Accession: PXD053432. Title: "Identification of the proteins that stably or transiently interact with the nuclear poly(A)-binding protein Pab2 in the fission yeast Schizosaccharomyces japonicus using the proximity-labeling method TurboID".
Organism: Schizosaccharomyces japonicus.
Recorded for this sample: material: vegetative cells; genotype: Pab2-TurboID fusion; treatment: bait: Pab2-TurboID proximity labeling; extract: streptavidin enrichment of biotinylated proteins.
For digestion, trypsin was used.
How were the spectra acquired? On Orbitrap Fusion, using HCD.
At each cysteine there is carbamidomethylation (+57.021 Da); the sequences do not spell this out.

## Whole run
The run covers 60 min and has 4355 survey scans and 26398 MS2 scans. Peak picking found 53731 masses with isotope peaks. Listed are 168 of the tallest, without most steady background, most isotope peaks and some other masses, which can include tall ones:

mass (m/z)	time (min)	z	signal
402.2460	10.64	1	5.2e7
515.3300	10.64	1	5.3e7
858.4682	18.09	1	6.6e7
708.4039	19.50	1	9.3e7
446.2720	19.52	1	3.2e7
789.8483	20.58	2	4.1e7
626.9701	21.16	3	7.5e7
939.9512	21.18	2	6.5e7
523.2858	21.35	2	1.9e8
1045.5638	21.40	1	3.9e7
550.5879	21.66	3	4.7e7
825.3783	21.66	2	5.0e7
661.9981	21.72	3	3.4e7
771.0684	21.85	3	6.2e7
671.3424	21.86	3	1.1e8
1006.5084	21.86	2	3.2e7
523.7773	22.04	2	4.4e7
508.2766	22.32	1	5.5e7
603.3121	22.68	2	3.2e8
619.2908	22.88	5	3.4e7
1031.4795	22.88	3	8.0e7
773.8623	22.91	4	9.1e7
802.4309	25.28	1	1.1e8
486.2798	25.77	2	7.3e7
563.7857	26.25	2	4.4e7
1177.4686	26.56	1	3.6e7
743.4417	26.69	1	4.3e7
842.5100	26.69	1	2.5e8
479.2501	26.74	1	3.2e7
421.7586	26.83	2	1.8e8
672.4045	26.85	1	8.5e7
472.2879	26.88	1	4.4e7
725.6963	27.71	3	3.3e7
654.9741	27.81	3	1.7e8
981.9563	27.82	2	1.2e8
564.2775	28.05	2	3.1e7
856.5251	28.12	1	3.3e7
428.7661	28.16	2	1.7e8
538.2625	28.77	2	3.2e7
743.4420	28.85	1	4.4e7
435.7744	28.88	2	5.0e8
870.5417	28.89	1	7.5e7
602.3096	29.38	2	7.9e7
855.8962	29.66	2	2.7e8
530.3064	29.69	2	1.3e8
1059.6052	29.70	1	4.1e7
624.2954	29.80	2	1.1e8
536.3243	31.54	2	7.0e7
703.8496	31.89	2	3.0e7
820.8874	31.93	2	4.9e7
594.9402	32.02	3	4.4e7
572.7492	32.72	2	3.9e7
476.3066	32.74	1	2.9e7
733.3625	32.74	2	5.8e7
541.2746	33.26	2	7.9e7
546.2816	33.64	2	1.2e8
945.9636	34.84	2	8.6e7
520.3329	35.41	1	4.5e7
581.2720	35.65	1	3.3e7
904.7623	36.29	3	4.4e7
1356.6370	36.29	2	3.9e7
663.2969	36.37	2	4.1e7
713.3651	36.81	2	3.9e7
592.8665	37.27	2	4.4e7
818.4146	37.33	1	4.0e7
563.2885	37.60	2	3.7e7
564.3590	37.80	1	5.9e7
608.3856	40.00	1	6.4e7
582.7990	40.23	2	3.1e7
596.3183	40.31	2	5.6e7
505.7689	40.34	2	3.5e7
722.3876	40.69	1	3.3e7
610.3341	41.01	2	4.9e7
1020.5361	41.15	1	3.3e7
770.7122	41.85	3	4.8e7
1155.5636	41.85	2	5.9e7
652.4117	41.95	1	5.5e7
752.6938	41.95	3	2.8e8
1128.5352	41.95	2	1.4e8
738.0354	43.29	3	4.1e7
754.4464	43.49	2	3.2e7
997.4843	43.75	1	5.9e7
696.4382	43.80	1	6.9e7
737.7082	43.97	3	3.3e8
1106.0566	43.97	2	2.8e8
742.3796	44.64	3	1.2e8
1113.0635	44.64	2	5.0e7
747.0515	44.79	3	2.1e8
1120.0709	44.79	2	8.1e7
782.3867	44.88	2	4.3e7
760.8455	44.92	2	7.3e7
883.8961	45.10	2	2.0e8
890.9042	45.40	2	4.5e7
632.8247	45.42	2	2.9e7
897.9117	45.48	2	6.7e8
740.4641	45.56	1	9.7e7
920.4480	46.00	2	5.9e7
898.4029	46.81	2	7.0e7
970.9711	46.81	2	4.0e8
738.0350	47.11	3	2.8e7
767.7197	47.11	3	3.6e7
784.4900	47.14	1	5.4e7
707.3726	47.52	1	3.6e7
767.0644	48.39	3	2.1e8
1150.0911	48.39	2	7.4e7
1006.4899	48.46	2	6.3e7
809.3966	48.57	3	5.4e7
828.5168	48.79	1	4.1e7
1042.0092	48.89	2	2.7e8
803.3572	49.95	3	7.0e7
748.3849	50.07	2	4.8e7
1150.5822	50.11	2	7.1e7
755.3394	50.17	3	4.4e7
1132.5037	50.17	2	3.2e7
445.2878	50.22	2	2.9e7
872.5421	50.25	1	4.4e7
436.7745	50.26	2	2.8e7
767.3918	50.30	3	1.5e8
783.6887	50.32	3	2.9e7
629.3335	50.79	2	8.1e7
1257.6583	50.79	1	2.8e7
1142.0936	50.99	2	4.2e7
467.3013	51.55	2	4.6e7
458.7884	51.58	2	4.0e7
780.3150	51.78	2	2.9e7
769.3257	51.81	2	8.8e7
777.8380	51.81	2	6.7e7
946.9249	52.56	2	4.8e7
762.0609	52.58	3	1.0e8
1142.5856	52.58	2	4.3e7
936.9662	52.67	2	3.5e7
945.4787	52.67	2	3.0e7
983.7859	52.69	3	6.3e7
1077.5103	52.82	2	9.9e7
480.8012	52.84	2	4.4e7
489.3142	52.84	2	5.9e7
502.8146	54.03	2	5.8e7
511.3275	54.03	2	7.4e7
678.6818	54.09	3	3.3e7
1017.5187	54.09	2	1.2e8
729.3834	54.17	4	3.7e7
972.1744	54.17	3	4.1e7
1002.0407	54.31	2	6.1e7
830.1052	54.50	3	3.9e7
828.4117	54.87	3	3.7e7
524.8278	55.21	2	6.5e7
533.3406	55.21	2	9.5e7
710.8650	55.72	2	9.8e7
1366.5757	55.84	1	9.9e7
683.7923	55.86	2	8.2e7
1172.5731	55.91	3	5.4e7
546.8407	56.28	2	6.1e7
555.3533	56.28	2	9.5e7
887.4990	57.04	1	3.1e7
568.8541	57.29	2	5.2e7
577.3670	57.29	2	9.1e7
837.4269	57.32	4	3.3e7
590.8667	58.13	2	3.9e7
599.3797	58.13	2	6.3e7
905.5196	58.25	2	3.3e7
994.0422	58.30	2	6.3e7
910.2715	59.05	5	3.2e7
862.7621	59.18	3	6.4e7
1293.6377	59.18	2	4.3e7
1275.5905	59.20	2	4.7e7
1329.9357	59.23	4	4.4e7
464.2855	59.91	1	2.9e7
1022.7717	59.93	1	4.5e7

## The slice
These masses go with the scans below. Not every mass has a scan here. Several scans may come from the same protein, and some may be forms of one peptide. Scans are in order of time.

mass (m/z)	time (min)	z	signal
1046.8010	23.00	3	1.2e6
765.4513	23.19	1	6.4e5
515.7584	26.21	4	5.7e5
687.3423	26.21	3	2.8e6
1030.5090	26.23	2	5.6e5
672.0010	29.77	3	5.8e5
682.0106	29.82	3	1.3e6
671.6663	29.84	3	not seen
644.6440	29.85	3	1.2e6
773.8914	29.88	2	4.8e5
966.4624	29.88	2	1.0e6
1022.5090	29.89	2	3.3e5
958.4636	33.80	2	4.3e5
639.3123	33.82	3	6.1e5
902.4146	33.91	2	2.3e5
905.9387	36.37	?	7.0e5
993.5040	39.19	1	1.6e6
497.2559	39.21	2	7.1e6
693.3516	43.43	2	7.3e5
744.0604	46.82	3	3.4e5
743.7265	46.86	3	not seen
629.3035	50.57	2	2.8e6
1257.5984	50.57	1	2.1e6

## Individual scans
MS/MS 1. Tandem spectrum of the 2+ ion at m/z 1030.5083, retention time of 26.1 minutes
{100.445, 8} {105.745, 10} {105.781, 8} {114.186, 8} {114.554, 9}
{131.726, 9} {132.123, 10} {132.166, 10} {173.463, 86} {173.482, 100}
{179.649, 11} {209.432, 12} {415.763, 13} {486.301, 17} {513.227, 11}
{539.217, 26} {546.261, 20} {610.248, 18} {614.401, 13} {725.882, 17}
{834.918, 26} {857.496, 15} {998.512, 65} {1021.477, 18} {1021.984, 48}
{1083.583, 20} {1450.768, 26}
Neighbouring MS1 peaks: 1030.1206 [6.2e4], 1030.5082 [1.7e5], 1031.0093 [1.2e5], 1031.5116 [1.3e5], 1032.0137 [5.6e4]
Peak labels: 486.30 -> y4, 539.22 -> b4, 610.25 -> b5, 614.40 -> y5, 725.88 -> y14^2, 834.92 -> y16^2, 857.50 -> y8, 998.51 -> p-64^2, 1021.98 -> p-17^2, 1083.58 -> y10, 1450.77 -> y14
Match: DYLM[Oxidation]APVGNPEGADKPNKK, 90%
Source protein: Fructose-bisphosphate aldolase (SJAG_01310, B6K0B6)

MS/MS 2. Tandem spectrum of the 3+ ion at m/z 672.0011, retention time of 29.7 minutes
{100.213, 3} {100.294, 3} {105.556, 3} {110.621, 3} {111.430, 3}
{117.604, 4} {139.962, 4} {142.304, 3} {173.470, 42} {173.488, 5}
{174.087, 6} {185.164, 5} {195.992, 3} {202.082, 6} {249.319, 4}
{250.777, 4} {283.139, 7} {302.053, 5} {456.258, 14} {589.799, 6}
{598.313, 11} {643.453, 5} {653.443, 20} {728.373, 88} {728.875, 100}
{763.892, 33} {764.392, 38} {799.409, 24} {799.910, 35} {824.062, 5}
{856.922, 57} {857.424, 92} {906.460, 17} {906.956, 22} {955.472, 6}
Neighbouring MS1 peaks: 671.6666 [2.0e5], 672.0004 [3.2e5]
Peak labels: 174.09 -> a2, 202.08 -> b2, 283.14 -> b3-18, 456.26 -> y4, 589.80 -> y10-17^2, 598.31 -> y10^2, 728.37 -> y12^2, 728.88 -> y12^2 M+1, 763.89 -> y13^2, 764.39 -> y13^2 M+1, 799.41 -> y14^2, 799.91 -> y14^2 M+1, 856.92 -> y15^2, 857.42 -> y15^2 M+1, 906.46 -> y16^2, 906.96 -> y16^2 M+1
Match: NSVDAAPYPPYRPEPSPR with an M+1 precursor, 90%
Source protein: YTH family protein Mmi1 (mmi1, B6K0R3)

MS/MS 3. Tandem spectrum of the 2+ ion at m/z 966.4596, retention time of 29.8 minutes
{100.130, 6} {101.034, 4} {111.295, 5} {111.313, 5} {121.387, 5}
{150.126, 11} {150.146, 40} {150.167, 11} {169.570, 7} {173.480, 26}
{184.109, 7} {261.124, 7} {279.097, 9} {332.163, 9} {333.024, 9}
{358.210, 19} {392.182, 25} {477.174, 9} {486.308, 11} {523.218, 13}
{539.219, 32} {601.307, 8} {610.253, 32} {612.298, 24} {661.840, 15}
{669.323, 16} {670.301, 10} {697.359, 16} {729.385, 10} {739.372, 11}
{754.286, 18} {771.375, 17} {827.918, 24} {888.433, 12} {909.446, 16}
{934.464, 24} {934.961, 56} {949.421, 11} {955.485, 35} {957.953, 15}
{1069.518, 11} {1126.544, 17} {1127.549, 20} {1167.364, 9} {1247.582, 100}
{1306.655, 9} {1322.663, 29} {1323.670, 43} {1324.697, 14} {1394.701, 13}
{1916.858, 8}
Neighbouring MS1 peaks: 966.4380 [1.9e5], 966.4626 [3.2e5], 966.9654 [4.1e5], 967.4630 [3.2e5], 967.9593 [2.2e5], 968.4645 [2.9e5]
Against scan 1, this peptide measures about 128.10 Da lighter. The peaks in common include scan 1's b4 and b5. Moved by the same mass: scan 1's y4 to 358.21 (y3 here), y5 to 486.31 (y4 here), y8 to 729.39 (y7 here), y10 to 955.49 (y9 here), y14 to 1322.66 (y13 here).
Peak labels: 279.10 -> b2, 332.16 -> internal LM[Oxidation]A, 358.21 -> y3, 392.18 -> b3, 486.31 -> y4, 539.22 -> b4, 610.25 -> b5, 661.84 -> y13^2, 697.36 -> y14^2, 729.39 -> y7, 934.46 -> p-64^2, 955.49 -> y9, 957.95 -> p-17^2, 1069.52 -> y10, 1126.54 -> y11, 1127.55 -> y11 M+1, 1322.66 -> y13, 1323.67 -> y13 M+1
Match: DYLM[Oxidation]APVGNPEGADKPNK, 99%
Source protein: Fructose-bisphosphate aldolase (SJAG_01310, B6K0B6)

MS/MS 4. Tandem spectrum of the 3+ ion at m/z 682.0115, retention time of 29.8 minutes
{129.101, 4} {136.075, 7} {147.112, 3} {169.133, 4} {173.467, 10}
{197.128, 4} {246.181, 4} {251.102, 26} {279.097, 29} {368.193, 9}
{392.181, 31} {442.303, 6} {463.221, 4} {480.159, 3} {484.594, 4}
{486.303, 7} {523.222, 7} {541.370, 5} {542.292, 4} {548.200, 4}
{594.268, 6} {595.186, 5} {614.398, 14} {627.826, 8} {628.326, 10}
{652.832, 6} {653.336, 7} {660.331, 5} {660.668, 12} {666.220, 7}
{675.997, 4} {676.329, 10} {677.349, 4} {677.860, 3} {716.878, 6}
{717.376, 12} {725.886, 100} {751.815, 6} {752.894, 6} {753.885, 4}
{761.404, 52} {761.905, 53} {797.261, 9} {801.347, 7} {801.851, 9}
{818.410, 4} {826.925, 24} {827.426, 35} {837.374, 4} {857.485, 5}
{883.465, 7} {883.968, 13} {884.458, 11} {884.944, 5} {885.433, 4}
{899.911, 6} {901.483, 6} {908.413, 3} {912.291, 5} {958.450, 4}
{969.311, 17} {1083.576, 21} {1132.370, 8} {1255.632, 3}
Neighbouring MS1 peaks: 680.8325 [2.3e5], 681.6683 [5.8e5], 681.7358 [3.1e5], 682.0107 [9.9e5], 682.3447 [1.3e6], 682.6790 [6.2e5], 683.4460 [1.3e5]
Against scan 1, the neutral mass is about 15.99 Da lighter. Recurring here: scan 1's y4, y5, y8, y10 and y14^2. Moved by the same mass, divided by the ion's charge: scan 1's b4 to 523.22, y16^2 to 826.93.
Peak labels: 129.10 -> y1-18, 136.08 -> immonium Y, 147.11 -> y1, 169.13 -> internal PV-28, 197.13 -> internal PV, 251.10 -> a2, 279.10 -> b2, 368.19 -> internal PVGN, 392.18 -> b3, 486.30 -> y4, 523.22 -> b4, 542.29 -> y10^2, 614.40 -> y5, 627.83 -> y12^2, 628.33 -> y12^2 M+1, 676.33 -> p-17^3, 716.88 -> y14-18^2, 717.38 -> y14-17^2, 725.89 -> y14^2, 752.89 -> y15-17^2, 761.40 -> y15^2, 761.91 -> y15^2 M+1, 818.41 -> y16-17^2, 826.93 -> y16^2, 827.43 -> y16^2 M+1, 857.49 -> y8, 883.47 -> y17^2, 883.97 -> y17^2 M+1, 1083.58 -> y10
Match: DYLMAPVGNPEGADKPNKK, 99%
Source protein: Fructose-bisphosphate aldolase (SJAG_01310, B6K0B6)

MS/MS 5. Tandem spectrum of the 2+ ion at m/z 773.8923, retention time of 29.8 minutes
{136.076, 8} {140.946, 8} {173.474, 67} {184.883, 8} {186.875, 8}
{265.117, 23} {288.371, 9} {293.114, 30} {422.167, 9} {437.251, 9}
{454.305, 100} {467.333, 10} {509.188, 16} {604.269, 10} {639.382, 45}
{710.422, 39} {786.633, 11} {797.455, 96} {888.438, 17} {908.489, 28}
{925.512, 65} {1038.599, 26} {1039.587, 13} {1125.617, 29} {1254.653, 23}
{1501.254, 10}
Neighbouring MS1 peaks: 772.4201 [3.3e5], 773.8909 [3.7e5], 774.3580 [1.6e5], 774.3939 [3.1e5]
Peak labels: 136.08 -> immonium Y, 265.12 -> a2, 293.11 -> b2, 454.31 -> y4, 509.19 -> b4, 604.27 -> b5-18, 639.38 -> y6, 710.42 -> y7, 797.46 -> y8, 908.49 -> y9-17, 925.51 -> y9, 1038.60 -> y10, 1125.62 -> y11, 1254.65 -> y12
Match: YEESLQSAGQPPLK, 99%
Source protein: YTH family protein Mmi1 (mmi1, B6K0R3)

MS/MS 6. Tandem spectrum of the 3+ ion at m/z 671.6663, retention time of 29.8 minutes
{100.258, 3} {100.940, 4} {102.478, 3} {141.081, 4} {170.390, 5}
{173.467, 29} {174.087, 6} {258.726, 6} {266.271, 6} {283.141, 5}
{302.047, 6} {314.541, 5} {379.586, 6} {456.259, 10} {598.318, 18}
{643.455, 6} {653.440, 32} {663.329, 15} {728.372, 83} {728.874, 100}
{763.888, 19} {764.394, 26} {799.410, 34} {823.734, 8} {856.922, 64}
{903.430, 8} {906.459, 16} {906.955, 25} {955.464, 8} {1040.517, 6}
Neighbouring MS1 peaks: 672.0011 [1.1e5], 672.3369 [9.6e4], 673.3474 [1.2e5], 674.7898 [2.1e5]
Peak labels: 174.09 -> a2, 283.14 -> b3-18, 456.26 -> y4, 598.32 -> y10^2, 728.37 -> y12^2, 728.87 -> y12^2 M+1, 763.89 -> y13^2, 764.39 -> y13^2 M+1, 799.41 -> y14^2, 856.92 -> y15^2, 906.46 -> y16^2, 906.96 -> y16^2 M+1
Match: NSVDAAPYPPYRPEPSPR, 90%
Source protein: YTH family protein Mmi1 (mmi1, B6K0R3)

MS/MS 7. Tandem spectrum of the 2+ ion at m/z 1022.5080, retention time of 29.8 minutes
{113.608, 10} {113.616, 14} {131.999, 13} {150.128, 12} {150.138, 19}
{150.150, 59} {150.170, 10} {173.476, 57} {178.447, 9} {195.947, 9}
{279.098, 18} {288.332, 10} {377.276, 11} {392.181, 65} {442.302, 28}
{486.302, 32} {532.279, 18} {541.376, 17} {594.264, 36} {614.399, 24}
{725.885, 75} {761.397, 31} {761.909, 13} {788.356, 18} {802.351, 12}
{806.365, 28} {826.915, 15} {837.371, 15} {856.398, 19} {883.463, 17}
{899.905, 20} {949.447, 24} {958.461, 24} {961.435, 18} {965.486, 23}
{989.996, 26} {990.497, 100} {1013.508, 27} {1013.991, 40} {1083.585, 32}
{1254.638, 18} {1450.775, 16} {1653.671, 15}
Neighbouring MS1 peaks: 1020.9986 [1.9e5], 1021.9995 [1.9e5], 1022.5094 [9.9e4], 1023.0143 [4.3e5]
Same neutral mass as scan 4, at another charge and at about the same time. Recurring here: scan 4's b3, y4, y5, y10, y14^2, y15^2, y16^2 and y17^2.
Peak labels: 279.10 -> b2, 392.18 -> b3, 486.30 -> y4, 594.26 -> b5, 614.40 -> y5, 725.89 -> y14^2, 761.40 -> y15^2, 826.92 -> y16^2, 883.46 -> y17^2, 949.45 -> b18^2, 961.44 -> b9, 1013.51 -> p-18^2, 1013.99 -> p-17^2, 1083.59 -> y10, 1254.64 -> y12, 1450.78 -> y14
Match: DYLMAPVGNPEGADKPNKK, 99%
Source protein: Fructose-bisphosphate aldolase (SJAG_01310, B6K0B6)

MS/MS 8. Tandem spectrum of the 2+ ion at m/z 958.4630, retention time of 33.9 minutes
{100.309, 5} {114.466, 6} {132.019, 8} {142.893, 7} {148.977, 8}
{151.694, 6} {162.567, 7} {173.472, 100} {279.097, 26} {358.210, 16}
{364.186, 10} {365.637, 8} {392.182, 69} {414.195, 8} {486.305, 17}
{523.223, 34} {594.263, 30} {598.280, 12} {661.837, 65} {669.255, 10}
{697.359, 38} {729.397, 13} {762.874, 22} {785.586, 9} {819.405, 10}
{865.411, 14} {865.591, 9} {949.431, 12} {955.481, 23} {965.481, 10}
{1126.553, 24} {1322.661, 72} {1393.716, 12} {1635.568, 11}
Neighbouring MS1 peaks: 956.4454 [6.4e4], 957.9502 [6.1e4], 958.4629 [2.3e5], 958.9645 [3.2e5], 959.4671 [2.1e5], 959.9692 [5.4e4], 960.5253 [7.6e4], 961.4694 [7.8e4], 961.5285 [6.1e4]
Against scan 3, the neutral mass is about 15.99 Da lighter. Shared peaks include that scan's y3, y4, y7, y9, y11, y13, y13^2 and y14^2. Moved by the same mass: that scan's b4 to 523.22, b5 to 594.26.
Peak labels: 279.10 -> b2, 358.21 -> y3, 364.19 -> a3, 392.18 -> b3, 486.31 -> y4, 523.22 -> b4, 594.26 -> b5, 598.28 -> internal PEGADK, 661.84 -> y13^2, 697.36 -> y14^2, 729.40 -> y7, 762.87 -> y15^2, 819.41 -> y16^2, 955.48 -> y9, 1126.55 -> y11, 1322.66 -> y13, 1393.72 -> y14
Match: DYLMAPVGNPEGADKPNK, 99%
Source protein: Fructose-bisphosphate aldolase (SJAG_01310, B6K0B6)

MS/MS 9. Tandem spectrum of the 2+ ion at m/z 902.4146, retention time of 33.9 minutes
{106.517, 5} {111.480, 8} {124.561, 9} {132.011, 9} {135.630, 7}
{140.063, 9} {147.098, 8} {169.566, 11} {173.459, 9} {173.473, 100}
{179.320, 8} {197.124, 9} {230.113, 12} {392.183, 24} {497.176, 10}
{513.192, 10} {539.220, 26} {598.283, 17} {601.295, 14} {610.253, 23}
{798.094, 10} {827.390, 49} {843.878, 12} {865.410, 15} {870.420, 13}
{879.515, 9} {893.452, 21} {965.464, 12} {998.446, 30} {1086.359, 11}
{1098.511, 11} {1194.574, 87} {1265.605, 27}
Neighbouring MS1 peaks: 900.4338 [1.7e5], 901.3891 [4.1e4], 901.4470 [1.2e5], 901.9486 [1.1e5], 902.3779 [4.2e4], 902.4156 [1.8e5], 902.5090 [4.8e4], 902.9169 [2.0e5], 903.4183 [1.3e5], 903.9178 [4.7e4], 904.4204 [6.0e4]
Compared with scan 3, this peptide measures about 128.09 Da lighter. The peaks in common include that scan's b3, b4 and b5. Shifted by that mass: that scan's y3 to 230.11 (y2 here), y7 to 601.30 (y6 here), y9 to 827.39 (y8 here), y11 to 998.45 (y10 here), y13 to 1194.57 (y12 here).
Peak labels: 230.11 -> y2, 392.18 -> b3, 539.22 -> b4, 598.28 -> internal PEGADK, 601.30 -> y6, 610.25 -> b5, 827.39 -> y8, 870.42 -> p-64^2, 998.45 -> y10, 1194.57 -> y12, 1265.61 -> y13
Match: DYLM[Oxidation]APVGNPEGADKPN, 90%
Source protein: Fructose-bisphosphate aldolase (SJAG_01310, B6K0B6)

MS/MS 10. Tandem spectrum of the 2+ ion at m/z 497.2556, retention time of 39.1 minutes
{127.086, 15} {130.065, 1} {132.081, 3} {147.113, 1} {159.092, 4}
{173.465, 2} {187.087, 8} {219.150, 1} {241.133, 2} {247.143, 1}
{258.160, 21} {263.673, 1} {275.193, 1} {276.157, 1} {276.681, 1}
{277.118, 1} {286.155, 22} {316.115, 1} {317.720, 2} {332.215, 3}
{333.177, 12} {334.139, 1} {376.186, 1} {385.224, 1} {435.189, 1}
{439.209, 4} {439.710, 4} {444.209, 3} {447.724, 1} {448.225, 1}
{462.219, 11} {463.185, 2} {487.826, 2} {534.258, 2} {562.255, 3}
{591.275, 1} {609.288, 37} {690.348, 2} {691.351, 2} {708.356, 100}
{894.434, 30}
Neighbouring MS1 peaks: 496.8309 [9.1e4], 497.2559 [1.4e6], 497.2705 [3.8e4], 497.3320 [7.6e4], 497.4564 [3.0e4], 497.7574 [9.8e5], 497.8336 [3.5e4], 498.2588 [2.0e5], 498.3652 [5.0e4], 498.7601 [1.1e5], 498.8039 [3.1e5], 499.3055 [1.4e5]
Peak labels: 147.11 -> y1, 159.09 -> immonium W, 219.15 -> internal VF-28, 247.14 -> internal VF, 258.16 -> a2, 276.16 -> y2, 277.12 -> internal FE, 286.16 -> b2, 316.12 -> internal EGE, 333.18 -> y3, 334.14 -> internal FEG, 376.19 -> internal VFE, 385.22 -> b3, 439.21 -> y7-17^2, 439.71 -> y7-17^2 M+1, 444.21 -> y4-18, 447.72 -> y7^2, 448.23 -> y7^2 M+1, 462.22 -> y4, 463.19 -> internal FEGE, 591.28 -> y5-18, 609.29 -> y5, 690.35 -> y6-18, 708.36 -> y6, 894.43 -> y7
Match: VWVFEGEK, 99%
Source protein: Fructose-bisphosphate aldolase (SJAG_01310, B6K0B6)

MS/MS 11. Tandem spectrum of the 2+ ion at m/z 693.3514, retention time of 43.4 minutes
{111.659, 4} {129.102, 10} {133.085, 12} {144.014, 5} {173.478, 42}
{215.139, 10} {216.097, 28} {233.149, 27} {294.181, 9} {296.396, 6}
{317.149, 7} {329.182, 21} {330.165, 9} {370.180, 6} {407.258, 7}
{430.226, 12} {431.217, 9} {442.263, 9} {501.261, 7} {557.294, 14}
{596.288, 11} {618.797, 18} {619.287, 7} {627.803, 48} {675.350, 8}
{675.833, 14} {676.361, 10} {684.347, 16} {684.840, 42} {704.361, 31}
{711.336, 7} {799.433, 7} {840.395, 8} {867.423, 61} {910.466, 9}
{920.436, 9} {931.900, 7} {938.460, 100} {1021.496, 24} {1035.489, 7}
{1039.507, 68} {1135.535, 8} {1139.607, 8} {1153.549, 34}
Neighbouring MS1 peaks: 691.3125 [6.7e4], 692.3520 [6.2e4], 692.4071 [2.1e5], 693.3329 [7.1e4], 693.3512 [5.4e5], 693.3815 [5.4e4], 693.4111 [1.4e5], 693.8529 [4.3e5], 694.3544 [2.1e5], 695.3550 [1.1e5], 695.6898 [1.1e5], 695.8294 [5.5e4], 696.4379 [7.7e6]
Peak labels: 215.14 -> y2-18, 216.10 -> internal TN, 233.15 -> y2, 329.18 -> y3-18, 330.17 -> y3-17, 430.23 -> y4-18, 431.22 -> y4-17, 442.26 -> b4, 501.26 -> y5-18, 557.29 -> b5, 618.80 -> b11-18^2, 619.29 -> b11-17^2, 627.80 -> b11^2, 676.36 -> a6, 684.35 -> p-18^2, 684.84 -> p-17^2, 704.36 -> b6, 867.42 -> b7, 910.47 -> a8, 938.46 -> b8, 1021.50 -> b9-18, 1039.51 -> b9, 1135.54 -> b10-18, 1153.55 -> b10
Match: KALEDFYATNTL, 99%
Source protein: Fructose-bisphosphate aldolase (SJAG_01310, B6K0B6)

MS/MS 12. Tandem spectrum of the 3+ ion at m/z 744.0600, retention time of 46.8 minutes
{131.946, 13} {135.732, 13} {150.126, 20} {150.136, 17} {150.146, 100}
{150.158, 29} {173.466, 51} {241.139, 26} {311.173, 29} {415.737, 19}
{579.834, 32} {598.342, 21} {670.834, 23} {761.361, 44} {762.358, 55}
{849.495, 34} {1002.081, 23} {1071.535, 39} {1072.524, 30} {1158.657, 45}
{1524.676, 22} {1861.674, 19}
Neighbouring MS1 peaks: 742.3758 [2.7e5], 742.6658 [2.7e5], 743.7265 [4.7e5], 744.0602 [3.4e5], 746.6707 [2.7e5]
Peak labels: 311.17 -> internal PAAA, 415.74 -> y8-18^2, 579.83 -> y12^2, 761.36 -> b7, 762.36 -> b7 M+1, 1071.54 -> b11, 1158.66 -> y12
Match: HPNDPTVPAAAPAAAGLFSSPLK with an M+1 precursor, 50%
Source protein: YTH family protein Mmi1 (mmi1, B6K0R3), if the peptide is right

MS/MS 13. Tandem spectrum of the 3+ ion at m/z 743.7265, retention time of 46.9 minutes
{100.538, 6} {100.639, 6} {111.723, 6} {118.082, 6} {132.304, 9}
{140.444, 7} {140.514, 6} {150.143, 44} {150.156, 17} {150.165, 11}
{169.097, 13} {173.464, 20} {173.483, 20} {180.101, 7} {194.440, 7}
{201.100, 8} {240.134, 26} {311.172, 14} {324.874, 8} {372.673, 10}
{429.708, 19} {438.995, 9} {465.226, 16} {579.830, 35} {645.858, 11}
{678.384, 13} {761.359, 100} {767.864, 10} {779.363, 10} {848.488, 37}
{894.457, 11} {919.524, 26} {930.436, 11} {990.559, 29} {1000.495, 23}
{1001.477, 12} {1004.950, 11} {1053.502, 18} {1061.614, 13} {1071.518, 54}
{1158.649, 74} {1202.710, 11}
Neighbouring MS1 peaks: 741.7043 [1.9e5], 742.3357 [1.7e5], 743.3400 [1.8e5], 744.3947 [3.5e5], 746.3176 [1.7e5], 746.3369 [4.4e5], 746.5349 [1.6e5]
Peak labels: 169.10 -> internal PA, 240.13 -> internal PAA, 311.17 -> internal PAAA, 372.67 -> b7-17^2, 429.71 -> b8^2, 465.23 -> b9^2, 579.83 -> y12^2, 678.38 -> y6, 761.36 -> b7, 848.49 -> y8, 919.52 -> y9, 990.56 -> y10, 1000.50 -> b10, 1053.50 -> b11-18, 1071.52 -> b11, 1158.65 -> y12
Match: HPNDPTVPAAAPAAAGLFSSPLK, 90%
Source protein: YTH family protein Mmi1 (mmi1, B6K0R3)

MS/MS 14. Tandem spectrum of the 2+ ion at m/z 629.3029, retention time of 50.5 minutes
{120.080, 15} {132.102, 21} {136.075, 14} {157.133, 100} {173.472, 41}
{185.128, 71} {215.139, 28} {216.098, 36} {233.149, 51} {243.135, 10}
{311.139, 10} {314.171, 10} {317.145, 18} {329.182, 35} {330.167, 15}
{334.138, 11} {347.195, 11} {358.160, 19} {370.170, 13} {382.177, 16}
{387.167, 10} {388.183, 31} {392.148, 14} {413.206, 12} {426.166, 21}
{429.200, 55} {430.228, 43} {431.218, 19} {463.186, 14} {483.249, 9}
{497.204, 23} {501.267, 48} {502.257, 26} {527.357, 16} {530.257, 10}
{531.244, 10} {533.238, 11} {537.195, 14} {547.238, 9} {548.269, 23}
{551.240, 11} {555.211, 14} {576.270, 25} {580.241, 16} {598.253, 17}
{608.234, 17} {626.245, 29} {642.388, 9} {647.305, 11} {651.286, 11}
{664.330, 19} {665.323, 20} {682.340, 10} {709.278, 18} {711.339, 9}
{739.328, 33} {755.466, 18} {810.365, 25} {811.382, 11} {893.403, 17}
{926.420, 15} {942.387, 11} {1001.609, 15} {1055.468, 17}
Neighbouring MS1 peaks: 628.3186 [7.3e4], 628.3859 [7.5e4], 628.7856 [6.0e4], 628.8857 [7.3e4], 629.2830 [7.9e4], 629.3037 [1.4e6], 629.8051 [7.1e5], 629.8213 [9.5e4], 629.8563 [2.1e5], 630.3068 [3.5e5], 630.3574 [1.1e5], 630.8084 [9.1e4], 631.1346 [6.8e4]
Compared with scan 11, the neutral mass is about 128.10 Da lighter. Shared peaks include scan 11's y2. Shifted by that mass: that scan's b4 to 314.17 (b3 here), b5 to 429.20 (b4 here), b6 to 576.27 (b5 here), b7 to 739.33 (b6 here), b8 to 810.37 (b7 here).
Peak labels: 120.08 -> immonium F, 132.10 -> y1, 136.08 -> immonium Y, 157.13 -> a2, 185.13 -> b2, 215.14 -> y2-18, 216.10 -> internal TN, 233.15 -> y2, 243.14 -> internal LE, 311.14 -> internal FY, 314.17 -> b3, 317.15 -> internal TNT, 329.18 -> y3-18, 330.17 -> y3-17, 347.20 -> y3, 358.16 -> internal LED, 382.18 -> internal FYA, 388.18 -> internal ATNT, 426.17 -> internal DFY, 429.20 -> b4, 430.23 -> y4-18, 431.22 -> y4-17, 497.20 -> internal DFYA, 501.27 -> y5-18, 548.27 -> a5, 555.21 -> internal EDFY, 576.27 -> b5, 664.33 -> y6-18, 682.34 -> y6, 711.34 -> a6, 739.33 -> b6, 810.37 -> b7, 893.40 -> b8-18, 926.42 -> y8-18, 1055.47 -> y9-18
Match: ALEDFYATNTL, 99%
Source protein: Fructose-bisphosphate aldolase (SJAG_01310, B6K0B6)

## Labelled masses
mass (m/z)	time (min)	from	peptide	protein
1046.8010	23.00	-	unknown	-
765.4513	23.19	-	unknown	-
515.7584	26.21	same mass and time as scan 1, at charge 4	DYLM[Oxidation]APVGNPEGADKPNKK	Fructose-bisphosphate aldolase (B6K0B6)
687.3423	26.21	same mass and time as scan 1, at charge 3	DYLM[Oxidation]APVGNPEGADKPNKK	Fructose-bisphosphate aldolase (B6K0B6)
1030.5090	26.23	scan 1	DYLM[Oxidation]APVGNPEGADKPNKK	Fructose-bisphosphate aldolase (B6K0B6)
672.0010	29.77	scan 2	NSVDAAPYPPYRPEPSPR with an M+1 precursor	mmi1
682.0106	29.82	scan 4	DYLMAPVGNPEGADKPNKK	Fructose-bisphosphate aldolase (B6K0B6)
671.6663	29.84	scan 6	NSVDAAPYPPYRPEPSPR	mmi1
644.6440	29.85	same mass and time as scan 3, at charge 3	DYLM[Oxidation]APVGNPEGADKPNK	Fructose-bisphosphate aldolase (B6K0B6)
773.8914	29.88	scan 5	YEESLQSAGQPPLK	mmi1
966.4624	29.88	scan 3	DYLM[Oxidation]APVGNPEGADKPNK	Fructose-bisphosphate aldolase (B6K0B6)
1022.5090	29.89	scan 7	DYLMAPVGNPEGADKPNKK	Fructose-bisphosphate aldolase (B6K0B6)
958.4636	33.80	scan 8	DYLMAPVGNPEGADKPNK	Fructose-bisphosphate aldolase (B6K0B6)
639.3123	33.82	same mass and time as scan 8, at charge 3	DYLMAPVGNPEGADKPNK	Fructose-bisphosphate aldolase (B6K0B6)
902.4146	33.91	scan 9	DYLM[Oxidation]APVGNPEGADKPN	Fructose-bisphosphate aldolase (B6K0B6)
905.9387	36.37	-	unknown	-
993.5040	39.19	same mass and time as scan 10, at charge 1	VWVFEGEK	Fructose-bisphosphate aldolase (B6K0B6)
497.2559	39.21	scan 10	VWVFEGEK	Fructose-bisphosphate aldolase (B6K0B6)
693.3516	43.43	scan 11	KALEDFYATNTL	Fructose-bisphosphate aldolase (B6K0B6)
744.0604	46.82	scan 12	HPNDPTVPAAAPAAAGLFSSPLK with an M+1 precursor (only a guess)	mmi1, if the peptide is right
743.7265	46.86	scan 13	HPNDPTVPAAAPAAAGLFSSPLK	mmi1
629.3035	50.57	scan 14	ALEDFYATNTL	Fructose-bisphosphate aldolase (B6K0B6)
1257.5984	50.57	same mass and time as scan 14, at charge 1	ALEDFYATNTL	Fructose-bisphosphate aldolase (B6K0B6)

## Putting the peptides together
- Scans 1, 3, 4, 7, 8, 9, 10, 11 and 14: 6 peptides of Fructose-bisphosphate aldolase (SJAG_01310, B6K0B6). These scans cover residues 308-326, 332-339 and 347-358 of its 358 residues.
- Scans 2, 5, 6 and 13: 3 peptides of YTH family protein Mmi1 (mmi1, B6K0R3). These scans cover residues 44-66, 122-139 and 157-170 of its 479 residues. Scan 12 may belong here too.